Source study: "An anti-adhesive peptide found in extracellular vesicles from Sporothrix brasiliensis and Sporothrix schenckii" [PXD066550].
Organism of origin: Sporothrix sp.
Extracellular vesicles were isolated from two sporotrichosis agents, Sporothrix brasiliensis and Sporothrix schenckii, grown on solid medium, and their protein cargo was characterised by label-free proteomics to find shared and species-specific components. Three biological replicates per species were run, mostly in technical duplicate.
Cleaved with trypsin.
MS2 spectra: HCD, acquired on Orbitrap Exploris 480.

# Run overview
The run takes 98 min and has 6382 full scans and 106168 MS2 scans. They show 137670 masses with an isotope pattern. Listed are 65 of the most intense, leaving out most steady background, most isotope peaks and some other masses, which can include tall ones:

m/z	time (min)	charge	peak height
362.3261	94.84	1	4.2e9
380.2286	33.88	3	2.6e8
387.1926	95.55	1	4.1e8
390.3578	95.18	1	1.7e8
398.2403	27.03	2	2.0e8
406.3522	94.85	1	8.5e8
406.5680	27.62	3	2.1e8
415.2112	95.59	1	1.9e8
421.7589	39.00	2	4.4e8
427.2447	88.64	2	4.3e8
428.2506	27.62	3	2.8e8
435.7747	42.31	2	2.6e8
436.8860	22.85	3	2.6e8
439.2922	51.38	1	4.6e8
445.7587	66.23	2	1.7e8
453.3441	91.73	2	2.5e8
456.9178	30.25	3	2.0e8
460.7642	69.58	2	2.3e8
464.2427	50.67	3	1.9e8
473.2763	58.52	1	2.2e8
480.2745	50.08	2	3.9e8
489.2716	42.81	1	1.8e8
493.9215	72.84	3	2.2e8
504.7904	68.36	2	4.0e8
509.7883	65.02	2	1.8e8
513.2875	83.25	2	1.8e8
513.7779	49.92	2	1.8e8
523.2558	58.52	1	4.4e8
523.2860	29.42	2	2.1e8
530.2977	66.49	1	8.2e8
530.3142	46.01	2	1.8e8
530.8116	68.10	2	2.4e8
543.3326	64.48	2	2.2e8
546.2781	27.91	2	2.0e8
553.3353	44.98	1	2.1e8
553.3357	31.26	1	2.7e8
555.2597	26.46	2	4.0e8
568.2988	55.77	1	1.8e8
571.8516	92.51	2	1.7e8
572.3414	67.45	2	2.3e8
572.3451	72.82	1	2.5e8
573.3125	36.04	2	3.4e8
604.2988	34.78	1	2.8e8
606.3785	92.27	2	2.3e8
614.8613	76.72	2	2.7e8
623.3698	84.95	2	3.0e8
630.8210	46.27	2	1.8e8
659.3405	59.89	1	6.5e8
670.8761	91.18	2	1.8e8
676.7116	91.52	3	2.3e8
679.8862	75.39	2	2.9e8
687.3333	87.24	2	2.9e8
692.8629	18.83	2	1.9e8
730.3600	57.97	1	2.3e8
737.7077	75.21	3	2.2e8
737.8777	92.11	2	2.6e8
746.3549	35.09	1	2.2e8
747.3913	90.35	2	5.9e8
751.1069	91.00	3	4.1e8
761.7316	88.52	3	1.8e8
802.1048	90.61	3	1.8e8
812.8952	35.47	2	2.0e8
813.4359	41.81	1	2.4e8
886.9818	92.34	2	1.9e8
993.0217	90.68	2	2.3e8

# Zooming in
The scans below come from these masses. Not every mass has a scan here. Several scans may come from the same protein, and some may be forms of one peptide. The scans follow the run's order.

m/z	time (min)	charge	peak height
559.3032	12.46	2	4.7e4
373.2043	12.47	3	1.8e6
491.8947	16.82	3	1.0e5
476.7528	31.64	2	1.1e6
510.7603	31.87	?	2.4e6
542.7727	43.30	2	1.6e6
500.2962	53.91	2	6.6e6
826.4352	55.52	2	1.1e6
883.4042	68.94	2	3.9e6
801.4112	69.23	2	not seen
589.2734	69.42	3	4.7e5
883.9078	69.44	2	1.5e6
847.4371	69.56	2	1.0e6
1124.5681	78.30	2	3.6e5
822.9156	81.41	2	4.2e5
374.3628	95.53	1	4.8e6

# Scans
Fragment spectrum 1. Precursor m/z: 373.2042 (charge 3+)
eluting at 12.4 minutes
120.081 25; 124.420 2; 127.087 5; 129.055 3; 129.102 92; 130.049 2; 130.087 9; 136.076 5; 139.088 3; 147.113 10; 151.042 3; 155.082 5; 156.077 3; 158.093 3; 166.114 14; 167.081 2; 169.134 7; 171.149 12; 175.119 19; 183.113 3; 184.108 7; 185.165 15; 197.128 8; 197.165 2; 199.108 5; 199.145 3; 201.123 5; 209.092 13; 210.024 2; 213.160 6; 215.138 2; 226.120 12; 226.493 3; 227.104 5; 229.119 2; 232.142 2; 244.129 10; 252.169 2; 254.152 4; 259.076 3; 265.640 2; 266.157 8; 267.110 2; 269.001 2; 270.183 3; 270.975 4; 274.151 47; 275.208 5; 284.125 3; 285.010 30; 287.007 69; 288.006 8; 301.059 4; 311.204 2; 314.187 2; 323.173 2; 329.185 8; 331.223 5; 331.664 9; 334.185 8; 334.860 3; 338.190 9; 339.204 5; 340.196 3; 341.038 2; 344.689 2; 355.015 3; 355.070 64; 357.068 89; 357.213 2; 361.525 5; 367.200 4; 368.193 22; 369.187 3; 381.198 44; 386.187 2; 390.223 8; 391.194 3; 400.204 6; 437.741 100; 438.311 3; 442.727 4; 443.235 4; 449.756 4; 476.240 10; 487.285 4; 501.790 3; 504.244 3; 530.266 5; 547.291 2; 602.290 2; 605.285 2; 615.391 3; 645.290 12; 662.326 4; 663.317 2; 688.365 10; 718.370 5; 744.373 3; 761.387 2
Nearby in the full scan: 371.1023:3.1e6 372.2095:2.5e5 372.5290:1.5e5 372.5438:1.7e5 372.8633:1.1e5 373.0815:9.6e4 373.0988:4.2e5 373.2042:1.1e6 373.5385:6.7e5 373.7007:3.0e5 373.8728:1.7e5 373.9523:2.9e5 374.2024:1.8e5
Labelled peaks:
mz,ion
175.12,y1 +R
331.22,y2 +R
166.11,y2^2+
547.29,y4 +SE
274.15,y4^2+
662.33,y5 +D
331.66,y5^2+
761.39,y6 +V
381.20,y6^2+
437.74,y7^2+ +L
501.79,y8^2+ +K
334.86,y8^3+
244.13,b2 +DK
357.21,b3 +L
158.09,y1-NH3
443.24,y3-NH3
530.27,y4-NH3
265.64,y4-NH3^2+
645.29,y5-NH3
744.37,y6-NH3
226.12,b2-H2O
227.10,b2-NH3
339.20,b3-H2O
367.20,prec-H2O^3+
Peptide: DKLVDSERR
Match probability: 99%

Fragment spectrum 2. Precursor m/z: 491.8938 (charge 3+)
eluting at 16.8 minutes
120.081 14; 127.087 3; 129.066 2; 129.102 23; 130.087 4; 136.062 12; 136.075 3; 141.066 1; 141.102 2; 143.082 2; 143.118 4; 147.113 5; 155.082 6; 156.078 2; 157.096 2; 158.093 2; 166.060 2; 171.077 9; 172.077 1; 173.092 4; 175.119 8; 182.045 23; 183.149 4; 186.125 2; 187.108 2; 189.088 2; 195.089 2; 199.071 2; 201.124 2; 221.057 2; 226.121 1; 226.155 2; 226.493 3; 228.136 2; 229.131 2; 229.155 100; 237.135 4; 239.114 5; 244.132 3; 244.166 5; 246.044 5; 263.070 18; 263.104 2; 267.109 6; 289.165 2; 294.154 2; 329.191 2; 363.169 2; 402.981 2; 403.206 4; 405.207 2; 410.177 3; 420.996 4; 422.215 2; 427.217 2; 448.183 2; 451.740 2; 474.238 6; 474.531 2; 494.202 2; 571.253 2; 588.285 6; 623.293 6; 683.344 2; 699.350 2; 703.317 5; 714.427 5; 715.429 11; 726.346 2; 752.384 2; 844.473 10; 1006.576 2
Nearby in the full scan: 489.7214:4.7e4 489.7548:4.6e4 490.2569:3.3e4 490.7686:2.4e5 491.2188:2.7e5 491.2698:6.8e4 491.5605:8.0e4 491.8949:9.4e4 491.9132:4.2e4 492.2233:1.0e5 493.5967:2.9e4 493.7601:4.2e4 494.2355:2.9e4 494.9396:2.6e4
Labelled peaks:
mz,ion
175.12,y1 +R
289.17,y3 +GG
403.21,y4 +N
474.24,y5 +A
588.29,y6 +N
703.32,y7 +D
237.14,b2 +VH
294.15,b3 +G
422.22,b5 +AG
623.29,b7 +SN
158.09,y1-NH3
571.25,y6-NH3
120.08,Imm-F
Peptide: VHGAGSNFDNANGGR isolated at M+1
Match probability: 99%

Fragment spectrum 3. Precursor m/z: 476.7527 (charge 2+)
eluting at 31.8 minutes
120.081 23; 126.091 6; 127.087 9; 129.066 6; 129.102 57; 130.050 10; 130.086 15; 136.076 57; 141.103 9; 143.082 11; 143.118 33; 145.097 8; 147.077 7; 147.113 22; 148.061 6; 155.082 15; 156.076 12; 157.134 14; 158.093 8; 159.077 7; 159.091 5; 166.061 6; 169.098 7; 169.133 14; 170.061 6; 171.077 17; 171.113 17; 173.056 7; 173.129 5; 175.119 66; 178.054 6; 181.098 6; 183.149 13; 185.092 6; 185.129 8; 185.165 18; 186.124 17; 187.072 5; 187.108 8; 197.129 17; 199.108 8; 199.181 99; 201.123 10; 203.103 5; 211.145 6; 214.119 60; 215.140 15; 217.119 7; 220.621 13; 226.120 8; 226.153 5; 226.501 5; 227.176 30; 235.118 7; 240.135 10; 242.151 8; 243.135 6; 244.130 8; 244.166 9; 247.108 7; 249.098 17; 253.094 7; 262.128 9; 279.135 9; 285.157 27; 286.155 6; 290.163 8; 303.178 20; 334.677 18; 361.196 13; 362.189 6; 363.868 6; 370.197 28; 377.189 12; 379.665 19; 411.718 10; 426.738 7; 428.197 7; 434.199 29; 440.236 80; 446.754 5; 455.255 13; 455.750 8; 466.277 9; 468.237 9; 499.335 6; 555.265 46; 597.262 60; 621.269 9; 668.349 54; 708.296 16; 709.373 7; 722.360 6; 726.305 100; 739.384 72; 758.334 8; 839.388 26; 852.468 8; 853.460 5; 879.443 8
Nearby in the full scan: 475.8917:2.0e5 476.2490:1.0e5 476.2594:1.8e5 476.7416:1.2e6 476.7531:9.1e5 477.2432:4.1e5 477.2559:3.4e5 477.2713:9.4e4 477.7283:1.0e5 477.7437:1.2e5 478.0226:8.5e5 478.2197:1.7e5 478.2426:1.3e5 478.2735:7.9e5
Labelled peaks:
mz,ion
175.12,y1 +R
303.18,y3 +GA
440.24,y4 +H
220.62,y4^2+
555.27,y5 +D
668.35,y6 +L
334.68,y6^2+
739.38,y7 +A
370.20,y7^2+
852.47,y8 +L
426.74,y8^2+
214.12,b2 +[Carbamyl]-GL
285.16,b3 +A
158.09,y1-NH3
286.16,y3-NH3
722.36,y7-NH3
361.20,y7-H2O^2+
186.12,a2
468.24,prec-NH3^2+
Peptide: [Carbamyl]-GLALDHGAR
Match probability: 85%

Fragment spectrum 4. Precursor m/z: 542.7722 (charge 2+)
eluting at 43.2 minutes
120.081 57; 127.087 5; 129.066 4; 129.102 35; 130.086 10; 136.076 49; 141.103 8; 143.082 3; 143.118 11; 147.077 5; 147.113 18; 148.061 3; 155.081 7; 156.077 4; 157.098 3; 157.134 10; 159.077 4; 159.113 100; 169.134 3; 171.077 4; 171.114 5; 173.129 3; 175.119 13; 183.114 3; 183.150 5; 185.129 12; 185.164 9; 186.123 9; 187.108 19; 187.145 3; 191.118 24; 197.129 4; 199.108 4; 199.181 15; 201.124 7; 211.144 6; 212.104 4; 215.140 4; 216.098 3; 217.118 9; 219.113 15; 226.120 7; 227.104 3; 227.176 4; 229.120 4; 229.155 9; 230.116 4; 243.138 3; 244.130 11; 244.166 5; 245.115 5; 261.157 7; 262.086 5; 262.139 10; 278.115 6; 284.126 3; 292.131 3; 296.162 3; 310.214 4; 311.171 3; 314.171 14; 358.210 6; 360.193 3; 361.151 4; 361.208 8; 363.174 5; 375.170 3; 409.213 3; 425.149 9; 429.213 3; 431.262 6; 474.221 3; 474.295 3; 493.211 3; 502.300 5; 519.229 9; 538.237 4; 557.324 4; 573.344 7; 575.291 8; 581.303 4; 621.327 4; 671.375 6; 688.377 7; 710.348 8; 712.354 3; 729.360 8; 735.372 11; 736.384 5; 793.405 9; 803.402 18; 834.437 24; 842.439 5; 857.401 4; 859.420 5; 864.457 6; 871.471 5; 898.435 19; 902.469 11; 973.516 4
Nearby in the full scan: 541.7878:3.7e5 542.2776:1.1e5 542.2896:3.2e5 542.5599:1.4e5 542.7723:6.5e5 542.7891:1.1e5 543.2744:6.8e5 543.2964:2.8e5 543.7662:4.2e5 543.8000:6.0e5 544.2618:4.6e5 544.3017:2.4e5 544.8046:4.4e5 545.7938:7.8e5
Labelled peaks:
mz,ion
147.11,y1 +K
262.14,y2 +D
361.21,y3 +V
474.30,y4 +I
621.33,y5 +M[Oxidation]
311.17,y5^2+
735.37,y6 +N
898.44,y7 +Y
187.11,b2 +SV
129.10,y1-H2O
130.09,y1-NH3
244.13,y2-H2O
245.12,y2-NH3
671.38,y6-CH4SO
834.44,y7-CH4SO
159.11,a2
360.19,int(M[Oxidation]IV)
375.17,int(NM[Oxidation]I)
425.15,int(YNM[Oxidation])
538.24,int(YNM[Oxidation]I)
136.08,Imm-Y
Peptide: SVYNM[Oxidation]IVDK
Match probability: 99%

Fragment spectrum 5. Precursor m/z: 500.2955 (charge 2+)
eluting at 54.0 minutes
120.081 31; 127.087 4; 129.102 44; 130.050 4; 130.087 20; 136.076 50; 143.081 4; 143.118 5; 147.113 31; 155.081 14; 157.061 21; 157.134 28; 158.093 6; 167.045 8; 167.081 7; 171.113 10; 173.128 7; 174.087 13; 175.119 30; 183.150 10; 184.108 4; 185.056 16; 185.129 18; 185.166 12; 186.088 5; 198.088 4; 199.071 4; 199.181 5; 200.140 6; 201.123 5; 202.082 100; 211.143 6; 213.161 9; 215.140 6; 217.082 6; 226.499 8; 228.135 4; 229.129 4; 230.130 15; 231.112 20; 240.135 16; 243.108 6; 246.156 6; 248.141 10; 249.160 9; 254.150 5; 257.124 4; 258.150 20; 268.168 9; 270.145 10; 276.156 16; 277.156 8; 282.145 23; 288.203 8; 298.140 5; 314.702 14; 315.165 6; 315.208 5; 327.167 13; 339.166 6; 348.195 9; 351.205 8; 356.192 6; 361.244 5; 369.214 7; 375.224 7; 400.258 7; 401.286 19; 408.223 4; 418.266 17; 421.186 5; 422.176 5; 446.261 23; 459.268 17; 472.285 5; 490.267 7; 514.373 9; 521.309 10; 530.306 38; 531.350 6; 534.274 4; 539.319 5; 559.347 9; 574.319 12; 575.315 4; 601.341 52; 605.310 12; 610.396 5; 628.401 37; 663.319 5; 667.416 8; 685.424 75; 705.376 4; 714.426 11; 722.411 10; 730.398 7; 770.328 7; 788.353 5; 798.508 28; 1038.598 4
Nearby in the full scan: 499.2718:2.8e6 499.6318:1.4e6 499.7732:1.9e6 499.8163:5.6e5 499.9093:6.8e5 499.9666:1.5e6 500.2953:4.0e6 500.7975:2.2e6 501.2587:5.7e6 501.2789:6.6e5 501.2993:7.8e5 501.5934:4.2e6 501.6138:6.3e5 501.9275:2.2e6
Labelled peaks:
mz,ion
147.11,y1 +K
361.24,y3 +TI
418.27,y4 +G
531.35,y5 +L
628.40,y6 +P
314.70,y6^2+
685.42,y7 +G
798.51,y8 +L
202.08,b2 +SN
315.17,b3 +L
129.10,y1-H2O
130.09,y1-NH3
400.26,y4-H2O
610.40,y6-H2O
667.42,y7-H2O
185.06,b2-NH3
298.14,b3-NH3
174.09,a2
369.21,int(PLGT)
Peptide: SNLGPLGTIK
Match probability: 99%

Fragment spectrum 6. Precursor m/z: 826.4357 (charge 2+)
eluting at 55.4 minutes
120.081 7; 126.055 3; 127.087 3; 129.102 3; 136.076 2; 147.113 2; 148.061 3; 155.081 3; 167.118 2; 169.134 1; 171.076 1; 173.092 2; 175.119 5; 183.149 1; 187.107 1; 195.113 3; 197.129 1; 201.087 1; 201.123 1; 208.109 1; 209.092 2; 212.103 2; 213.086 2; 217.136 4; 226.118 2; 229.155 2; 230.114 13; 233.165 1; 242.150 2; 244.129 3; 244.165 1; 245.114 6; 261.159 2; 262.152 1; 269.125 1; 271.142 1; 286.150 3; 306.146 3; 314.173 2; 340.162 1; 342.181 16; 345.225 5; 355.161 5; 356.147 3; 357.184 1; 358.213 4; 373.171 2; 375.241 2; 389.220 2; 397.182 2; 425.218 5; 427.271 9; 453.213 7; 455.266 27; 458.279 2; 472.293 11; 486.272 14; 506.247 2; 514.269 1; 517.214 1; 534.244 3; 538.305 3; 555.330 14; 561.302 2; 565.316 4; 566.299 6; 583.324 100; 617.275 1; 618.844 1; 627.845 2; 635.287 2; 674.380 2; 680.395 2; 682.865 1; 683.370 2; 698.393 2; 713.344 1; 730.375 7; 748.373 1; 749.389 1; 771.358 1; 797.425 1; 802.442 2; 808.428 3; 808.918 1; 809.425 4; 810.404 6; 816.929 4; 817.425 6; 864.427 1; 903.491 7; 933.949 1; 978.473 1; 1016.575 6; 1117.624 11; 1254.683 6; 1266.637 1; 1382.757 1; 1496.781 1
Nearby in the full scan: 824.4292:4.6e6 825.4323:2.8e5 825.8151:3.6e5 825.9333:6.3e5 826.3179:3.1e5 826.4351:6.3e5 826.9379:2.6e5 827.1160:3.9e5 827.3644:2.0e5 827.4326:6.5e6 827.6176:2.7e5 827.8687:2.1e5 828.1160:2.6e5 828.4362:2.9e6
Labelled peaks:
mz,ion
175.12,y1 +R
345.23,y3 +AV
561.30,y5 +TD
674.38,y6 +I
802.44,y7 +Q
903.49,y8 +T
1016.58,y9 +I
1117.62,y10 +T
1254.68,y11 +H
627.85,y11^2+
1382.76,y12 +Q
1496.78,y13 +N
797.43,y14^2+ +P
155.08,b2 +GP
269.13,b3 +N
397.18,b4 +Q
534.24,b5 +H
635.29,b6 +T
748.37,b7 +I
425.22,b8^2+ +T
618.84,y11-H2O^2+
682.87,y12-H2O^2+
517.21,b5-NH3
617.28,b6-H2O
127.09,a2
506.25,a5
816.93,prec-H2O^2+
817.43,prec-NH3^2+
340.16,int(PNQ)
683.37,y12-H2O^2+ 13C
Peptide: GPNQHTITQITDAVR isolated at M+1
Match probability: 99%

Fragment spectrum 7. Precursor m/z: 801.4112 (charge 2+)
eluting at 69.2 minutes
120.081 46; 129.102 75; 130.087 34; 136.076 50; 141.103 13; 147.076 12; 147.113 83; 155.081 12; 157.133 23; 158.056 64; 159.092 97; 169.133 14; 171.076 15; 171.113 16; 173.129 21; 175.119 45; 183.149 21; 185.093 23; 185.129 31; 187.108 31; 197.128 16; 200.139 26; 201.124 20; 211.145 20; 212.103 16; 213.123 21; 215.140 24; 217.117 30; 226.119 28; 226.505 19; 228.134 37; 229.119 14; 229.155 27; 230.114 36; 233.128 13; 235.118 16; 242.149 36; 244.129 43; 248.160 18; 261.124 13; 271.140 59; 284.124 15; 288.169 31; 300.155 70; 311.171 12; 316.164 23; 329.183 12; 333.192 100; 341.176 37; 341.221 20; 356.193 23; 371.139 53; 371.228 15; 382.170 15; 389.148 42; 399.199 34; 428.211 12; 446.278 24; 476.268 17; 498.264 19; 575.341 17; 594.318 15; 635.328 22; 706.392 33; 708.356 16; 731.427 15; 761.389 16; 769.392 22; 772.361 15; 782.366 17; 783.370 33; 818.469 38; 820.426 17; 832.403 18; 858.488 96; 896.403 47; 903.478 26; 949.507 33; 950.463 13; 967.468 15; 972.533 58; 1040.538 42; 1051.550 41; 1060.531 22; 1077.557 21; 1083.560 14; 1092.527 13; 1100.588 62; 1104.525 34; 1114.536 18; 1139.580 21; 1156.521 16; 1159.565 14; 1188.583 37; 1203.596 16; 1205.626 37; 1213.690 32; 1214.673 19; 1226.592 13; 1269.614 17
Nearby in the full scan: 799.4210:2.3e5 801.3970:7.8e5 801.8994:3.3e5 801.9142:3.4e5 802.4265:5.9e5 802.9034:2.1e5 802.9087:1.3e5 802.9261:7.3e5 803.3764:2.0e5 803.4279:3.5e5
Labelled peaks:
mz,ion
175.12,y1 +R
858.49,y8
972.53,y9 +N
1100.59,y10 +Q
389.15,b3 +EMQ
1083.56,y10-NH3
371.14,b3-H2O
Peptide: EMQIQNPTAVMIAR
Match probability: 90%

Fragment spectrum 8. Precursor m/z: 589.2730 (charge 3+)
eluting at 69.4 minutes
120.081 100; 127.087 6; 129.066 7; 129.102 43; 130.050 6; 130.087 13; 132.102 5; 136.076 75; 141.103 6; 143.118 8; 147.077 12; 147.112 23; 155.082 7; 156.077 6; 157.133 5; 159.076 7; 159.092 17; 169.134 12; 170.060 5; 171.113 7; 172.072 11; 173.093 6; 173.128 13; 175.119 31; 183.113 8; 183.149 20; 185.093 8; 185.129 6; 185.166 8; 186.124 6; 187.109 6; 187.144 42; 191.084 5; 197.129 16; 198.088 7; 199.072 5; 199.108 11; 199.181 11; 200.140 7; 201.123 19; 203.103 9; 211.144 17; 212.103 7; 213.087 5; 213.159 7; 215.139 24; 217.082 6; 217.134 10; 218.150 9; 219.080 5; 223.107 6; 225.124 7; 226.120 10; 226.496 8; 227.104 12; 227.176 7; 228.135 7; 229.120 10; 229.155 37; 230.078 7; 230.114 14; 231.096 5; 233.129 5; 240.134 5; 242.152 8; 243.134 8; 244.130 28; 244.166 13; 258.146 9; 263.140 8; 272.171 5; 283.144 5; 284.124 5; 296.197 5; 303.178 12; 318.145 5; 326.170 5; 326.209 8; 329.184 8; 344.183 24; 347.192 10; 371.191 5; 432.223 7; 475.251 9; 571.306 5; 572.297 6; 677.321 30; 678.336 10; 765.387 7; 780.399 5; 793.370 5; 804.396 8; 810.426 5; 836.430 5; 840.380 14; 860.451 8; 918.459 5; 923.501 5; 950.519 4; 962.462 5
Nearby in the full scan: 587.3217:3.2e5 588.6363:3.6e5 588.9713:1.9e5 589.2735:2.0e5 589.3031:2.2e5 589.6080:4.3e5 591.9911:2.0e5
Labelled peaks:
mz,ion
175.12,y1 +R
303.18,y2 +Q
432.22,y3 +E
677.32,y6 +SSA
840.38,y7 +Y
231.10,b2 +TE
344.18,b3 +I
213.09,b2-H2O
326.17,b3-H2O
203.10,a2
120.08,Imm-F
136.08,Imm-Y
Peptide: TEINSSFFYSSAEQR
Match probability: 99%

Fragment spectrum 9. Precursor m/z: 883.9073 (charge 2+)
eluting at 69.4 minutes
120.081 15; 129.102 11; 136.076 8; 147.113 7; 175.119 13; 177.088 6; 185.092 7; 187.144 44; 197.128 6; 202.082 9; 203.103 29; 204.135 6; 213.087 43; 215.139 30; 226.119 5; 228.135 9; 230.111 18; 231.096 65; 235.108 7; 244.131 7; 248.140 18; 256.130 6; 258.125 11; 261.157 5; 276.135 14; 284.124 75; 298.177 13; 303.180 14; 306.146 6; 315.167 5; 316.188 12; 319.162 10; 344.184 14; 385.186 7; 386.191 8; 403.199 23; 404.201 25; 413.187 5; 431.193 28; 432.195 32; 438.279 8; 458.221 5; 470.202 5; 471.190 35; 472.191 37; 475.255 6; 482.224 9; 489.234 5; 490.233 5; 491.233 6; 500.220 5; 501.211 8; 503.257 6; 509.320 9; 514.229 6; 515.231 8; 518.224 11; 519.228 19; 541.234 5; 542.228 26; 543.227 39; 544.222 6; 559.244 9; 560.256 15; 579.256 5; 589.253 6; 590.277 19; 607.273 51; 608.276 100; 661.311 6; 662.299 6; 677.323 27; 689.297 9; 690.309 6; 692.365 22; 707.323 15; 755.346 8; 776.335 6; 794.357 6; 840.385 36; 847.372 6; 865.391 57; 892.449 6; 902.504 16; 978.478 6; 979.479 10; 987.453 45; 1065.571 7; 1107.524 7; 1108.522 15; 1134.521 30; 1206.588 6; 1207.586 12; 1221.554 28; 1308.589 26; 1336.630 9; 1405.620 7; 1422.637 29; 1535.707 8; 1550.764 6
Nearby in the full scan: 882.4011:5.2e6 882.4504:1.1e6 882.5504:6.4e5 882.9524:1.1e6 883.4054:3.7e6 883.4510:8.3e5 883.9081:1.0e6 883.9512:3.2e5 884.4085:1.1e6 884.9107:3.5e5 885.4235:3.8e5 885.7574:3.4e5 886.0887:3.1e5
Labelled peaks:
mz,ion
175.12,y1 +R
303.18,y2 +Q
503.26,y4 +AE
677.32,y6 +SS
840.39,y7 +Y
987.45,y8 +F
1134.52,y9 +F
1221.55,y10 +S
1308.59,y11 +S
1422.64,y12 +N
1535.71,y13 +I
231.10,b2 +TE
344.18,b3 +I
458.22,b4 +N
559.24,y9-NH3^2+
1405.62,y12-NH3
213.09,b2-H2O
203.10,a2
316.19,a3
315.17,int(INS)
120.08,Imm-F
136.08,Imm-Y
Peptide: TEINSSFFYSSAEQR isolated at M+1
Match probability: 99%

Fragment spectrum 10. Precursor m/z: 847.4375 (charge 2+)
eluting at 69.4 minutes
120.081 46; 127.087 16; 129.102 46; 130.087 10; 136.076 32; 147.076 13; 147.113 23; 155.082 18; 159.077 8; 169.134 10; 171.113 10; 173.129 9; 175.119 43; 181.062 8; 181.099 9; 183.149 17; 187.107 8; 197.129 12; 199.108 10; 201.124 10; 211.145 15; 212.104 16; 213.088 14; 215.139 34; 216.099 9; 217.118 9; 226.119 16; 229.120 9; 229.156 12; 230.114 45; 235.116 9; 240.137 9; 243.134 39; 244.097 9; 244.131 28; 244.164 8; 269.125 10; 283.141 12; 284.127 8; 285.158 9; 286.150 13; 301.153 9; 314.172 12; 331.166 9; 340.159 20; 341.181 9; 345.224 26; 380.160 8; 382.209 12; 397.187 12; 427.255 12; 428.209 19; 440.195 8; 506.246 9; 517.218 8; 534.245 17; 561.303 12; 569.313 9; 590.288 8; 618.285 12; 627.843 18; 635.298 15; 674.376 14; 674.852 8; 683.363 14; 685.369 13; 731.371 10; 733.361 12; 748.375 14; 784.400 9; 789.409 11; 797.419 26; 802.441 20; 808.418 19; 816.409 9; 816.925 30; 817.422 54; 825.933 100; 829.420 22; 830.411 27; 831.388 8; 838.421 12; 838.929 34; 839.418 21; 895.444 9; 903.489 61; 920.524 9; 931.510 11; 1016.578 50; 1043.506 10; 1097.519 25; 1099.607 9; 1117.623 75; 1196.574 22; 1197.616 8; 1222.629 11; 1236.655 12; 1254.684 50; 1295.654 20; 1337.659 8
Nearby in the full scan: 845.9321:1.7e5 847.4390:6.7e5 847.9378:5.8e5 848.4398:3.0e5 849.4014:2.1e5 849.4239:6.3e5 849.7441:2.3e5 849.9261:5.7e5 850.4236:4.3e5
Labelled peaks:
mz,ion
175.12,y1 +R
345.22,y3 +AV
561.30,y5 +TD
674.38,y6 +I
802.44,y7 +Q
903.49,y8 +T
1016.58,y9 +I
1117.62,y10 +T
1254.68,y11 +H
627.84,y11^2+
797.42,y14^2+ +PNQ
440.20,b4
1099.61,y10-H2O
1236.66,y11-H2O
683.36,y12-NH3^2+
838.42,prec-H2O^2+
838.93,prec-NH3^2+
340.16,int(PNQ)
Peptide: [Carbamyl]-GPNQHTITQITDAVR
Match probability: 75%

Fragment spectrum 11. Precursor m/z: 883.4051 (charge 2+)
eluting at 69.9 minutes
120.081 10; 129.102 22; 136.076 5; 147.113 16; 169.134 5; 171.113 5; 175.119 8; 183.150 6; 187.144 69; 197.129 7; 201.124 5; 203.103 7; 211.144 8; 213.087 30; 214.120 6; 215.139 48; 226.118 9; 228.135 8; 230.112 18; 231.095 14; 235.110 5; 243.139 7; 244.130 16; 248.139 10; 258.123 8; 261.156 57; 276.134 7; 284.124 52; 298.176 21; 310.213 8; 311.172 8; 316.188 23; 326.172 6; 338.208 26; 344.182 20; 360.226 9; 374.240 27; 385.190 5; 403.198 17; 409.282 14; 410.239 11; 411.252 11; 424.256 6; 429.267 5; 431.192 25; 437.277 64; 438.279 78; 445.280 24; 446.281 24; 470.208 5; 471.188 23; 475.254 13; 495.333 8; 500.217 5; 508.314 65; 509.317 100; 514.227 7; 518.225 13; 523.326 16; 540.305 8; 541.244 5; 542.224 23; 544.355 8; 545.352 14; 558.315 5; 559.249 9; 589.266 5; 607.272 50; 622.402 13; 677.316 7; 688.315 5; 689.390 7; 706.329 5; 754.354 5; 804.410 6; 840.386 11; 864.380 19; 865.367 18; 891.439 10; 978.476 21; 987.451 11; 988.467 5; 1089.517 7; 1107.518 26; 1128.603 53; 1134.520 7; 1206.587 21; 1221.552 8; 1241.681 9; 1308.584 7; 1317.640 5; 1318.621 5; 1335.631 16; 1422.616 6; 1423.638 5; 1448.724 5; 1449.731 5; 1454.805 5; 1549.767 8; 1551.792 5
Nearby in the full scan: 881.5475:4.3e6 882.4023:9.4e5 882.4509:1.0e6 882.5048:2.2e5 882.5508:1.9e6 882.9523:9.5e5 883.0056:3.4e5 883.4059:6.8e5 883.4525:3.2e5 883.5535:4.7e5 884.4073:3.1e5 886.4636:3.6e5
Same neutral mass as scan 8, at another charge. Shared peaks include that scan's b2, b3, y1, y6 and y7.
Labelled peaks:
mz,ion
175.12,y1 +R
677.32,y6
840.39,y7 +Y
987.45,y8 +F
1134.52,y9 +F
1221.55,y10 +S
1308.58,y11 +S
1422.62,y12 +N
231.10,b2 +TE
344.18,b3 +I
559.25,y9-NH3^2+
213.09,b2-H2O
326.17,b3-H2O
203.10,a2
316.19,a3
120.08,Imm-F
136.08,Imm-Y
Peptide: TEINSSFFYSSAEQR
Match probability: 90%

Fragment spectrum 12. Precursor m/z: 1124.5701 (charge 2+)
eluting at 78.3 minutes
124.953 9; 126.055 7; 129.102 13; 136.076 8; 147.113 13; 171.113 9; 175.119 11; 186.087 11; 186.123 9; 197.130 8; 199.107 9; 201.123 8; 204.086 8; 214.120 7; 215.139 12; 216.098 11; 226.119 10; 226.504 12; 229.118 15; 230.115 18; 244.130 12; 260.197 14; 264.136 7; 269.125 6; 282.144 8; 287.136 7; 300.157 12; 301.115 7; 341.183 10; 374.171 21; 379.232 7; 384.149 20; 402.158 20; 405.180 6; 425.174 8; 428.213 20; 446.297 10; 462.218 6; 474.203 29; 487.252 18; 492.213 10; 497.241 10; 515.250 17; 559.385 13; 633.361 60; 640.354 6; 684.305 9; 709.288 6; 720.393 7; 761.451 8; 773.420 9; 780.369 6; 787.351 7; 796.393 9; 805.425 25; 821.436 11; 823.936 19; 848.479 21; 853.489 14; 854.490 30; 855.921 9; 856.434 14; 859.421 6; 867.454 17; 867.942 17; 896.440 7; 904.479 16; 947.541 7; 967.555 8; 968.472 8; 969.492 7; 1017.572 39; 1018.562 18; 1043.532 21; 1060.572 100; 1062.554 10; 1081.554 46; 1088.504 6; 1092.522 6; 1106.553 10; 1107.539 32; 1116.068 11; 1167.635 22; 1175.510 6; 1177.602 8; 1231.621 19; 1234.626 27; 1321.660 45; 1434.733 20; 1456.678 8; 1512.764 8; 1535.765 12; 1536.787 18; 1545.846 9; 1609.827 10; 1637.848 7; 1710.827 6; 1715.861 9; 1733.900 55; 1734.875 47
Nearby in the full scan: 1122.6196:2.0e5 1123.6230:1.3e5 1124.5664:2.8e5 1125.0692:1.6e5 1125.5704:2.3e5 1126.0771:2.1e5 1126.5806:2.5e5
Labelled peaks:
mz,ion
147.11,y1 +K
260.20,y2 +I
446.30,y4 +SV
559.39,y5 +L
761.45,y7 +SD
848.48,y8 +S
947.54,y9 +V
1062.55,y10 +D
1177.60,y11 +D
1234.63,y12 +G
1321.66,y13 +S
1434.73,y14 +L
1535.77,y15 +T
1733.90,y17 +PT
867.45,y17^2+
229.12,b2 +ID
300.16,b3 +A
515.25,b5 +NT
129.10,y1-H2O
1715.86,y17-H2O
282.14,b3-H2O
497.24,b5-H2O
796.39,b8-H2O
201.12,a2
487.25,a5
1116.07,prec-NH3^2+
269.13,int(ANT-H2O)
287.14,int(ANT)
301.12,int(DAN)
Peptide: IDANTPTTLSGDDVSSDLSVIK
Match probability: 99%

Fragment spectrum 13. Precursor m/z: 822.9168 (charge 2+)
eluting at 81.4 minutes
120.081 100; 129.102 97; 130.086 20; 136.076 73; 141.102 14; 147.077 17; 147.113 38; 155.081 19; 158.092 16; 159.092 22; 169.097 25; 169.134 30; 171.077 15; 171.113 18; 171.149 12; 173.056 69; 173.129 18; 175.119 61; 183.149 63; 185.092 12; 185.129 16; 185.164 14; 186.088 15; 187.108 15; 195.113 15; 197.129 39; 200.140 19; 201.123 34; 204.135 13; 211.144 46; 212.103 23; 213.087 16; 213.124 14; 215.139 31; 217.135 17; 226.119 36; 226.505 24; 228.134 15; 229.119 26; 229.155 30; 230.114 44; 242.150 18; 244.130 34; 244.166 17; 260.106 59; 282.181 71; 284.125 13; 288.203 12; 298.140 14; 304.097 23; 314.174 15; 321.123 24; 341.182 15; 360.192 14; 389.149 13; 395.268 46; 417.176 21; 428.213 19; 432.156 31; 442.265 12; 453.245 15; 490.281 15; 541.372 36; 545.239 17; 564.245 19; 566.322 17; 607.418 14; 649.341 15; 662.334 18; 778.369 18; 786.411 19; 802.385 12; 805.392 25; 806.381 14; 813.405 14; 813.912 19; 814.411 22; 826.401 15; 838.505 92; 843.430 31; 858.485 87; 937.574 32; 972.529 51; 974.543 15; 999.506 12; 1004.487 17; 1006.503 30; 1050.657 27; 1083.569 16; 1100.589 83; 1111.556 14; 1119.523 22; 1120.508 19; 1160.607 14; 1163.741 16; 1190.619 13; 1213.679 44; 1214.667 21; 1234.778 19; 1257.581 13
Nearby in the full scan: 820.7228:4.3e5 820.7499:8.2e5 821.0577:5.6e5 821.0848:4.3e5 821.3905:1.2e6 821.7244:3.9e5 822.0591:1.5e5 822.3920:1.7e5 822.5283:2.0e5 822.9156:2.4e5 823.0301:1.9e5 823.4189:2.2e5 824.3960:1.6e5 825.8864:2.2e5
Relative to scan 7, this peptide measures about 43.01 Da heavier. The peaks in common include that scan's y1, y8, y9 and y10. Moved by the same mass: that scan's b3 to 432.16.
Labelled peaks:
mz,ion
175.12,y1 +R
490.28,y4 +MIA
858.49,y8
972.53,y9 +N
1100.59,y10 +Q
1213.68,y11 +I
173.06,b1 +[Carbamyl]-E
304.10,b2 +M
432.16,b3 +Q
545.24,b4 +I
158.09,y1-NH3
1083.57,y10-NH3
813.91,prec-H2O^2+
453.25,int(IQNP)
814.41,prec-H2O^2+ 13C
Peptide: [Carbamyl]-EMQIQNPTAVMIAR
Match probability: 90%

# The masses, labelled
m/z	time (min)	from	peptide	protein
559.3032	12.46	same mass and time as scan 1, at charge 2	DKLVDSERR	CCT6
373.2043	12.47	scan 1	DKLVDSERR	CCT6
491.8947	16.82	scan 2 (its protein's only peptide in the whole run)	VHGAGSNFDNANGGR isolated at M+1	Deacetylase complex subunit (A0ABP0BDJ1) (rests on one peptide)
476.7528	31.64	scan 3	[Carbamyl]-GLALDHGAR	CCT6
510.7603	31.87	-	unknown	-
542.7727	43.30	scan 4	SVYNM[Oxidation]IVDK	CCT6
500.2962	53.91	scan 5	SNLGPLGTIK	CCT6
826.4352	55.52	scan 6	GPNQHTITQITDAVR isolated at M+1	CCT6
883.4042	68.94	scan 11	TEINSSFFYSSAEQR	CCT6
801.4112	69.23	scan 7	EMQIQNPTAVMIAR	CCT6
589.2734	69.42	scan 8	TEINSSFFYSSAEQR	CCT6
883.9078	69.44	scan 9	TEINSSFFYSSAEQR isolated at M+1	CCT6
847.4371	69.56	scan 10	[Carbamyl]-GPNQHTITQITDAVR (uncertain)	CCT6, if the peptide is right
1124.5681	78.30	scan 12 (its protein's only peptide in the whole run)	IDANTPTTLSGDDVSSDLSVIK	Deacetylase complex subunit (A0ABP0BDJ1) (rests on one peptide)
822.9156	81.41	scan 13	[Carbamyl]-EMQIQNPTAVMIAR	CCT6
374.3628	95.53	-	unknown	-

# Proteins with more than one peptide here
- Scans 1, 3, 4, 5, 6, 7, 8, 9, 11 and 13: 7 peptides of T-complex protein 1 subunit zeta (CCT6, A0ABP0AVZ5, Sporothrix eucalyptigena). These scans cover residues 36-45, 66-79, 209-217, 242-265, 379-393 and 398-406 of its 547 residues. Scan 10 may belong here too.
- Scans 2 and 12: 2 peptides of Deacetylase complex subunit (SEUCBS140593_003274, A0ABP0BDJ1, Sporothrix eucalyptigena). These scans cover residues 426-447 and 455-469 of its 581 residues.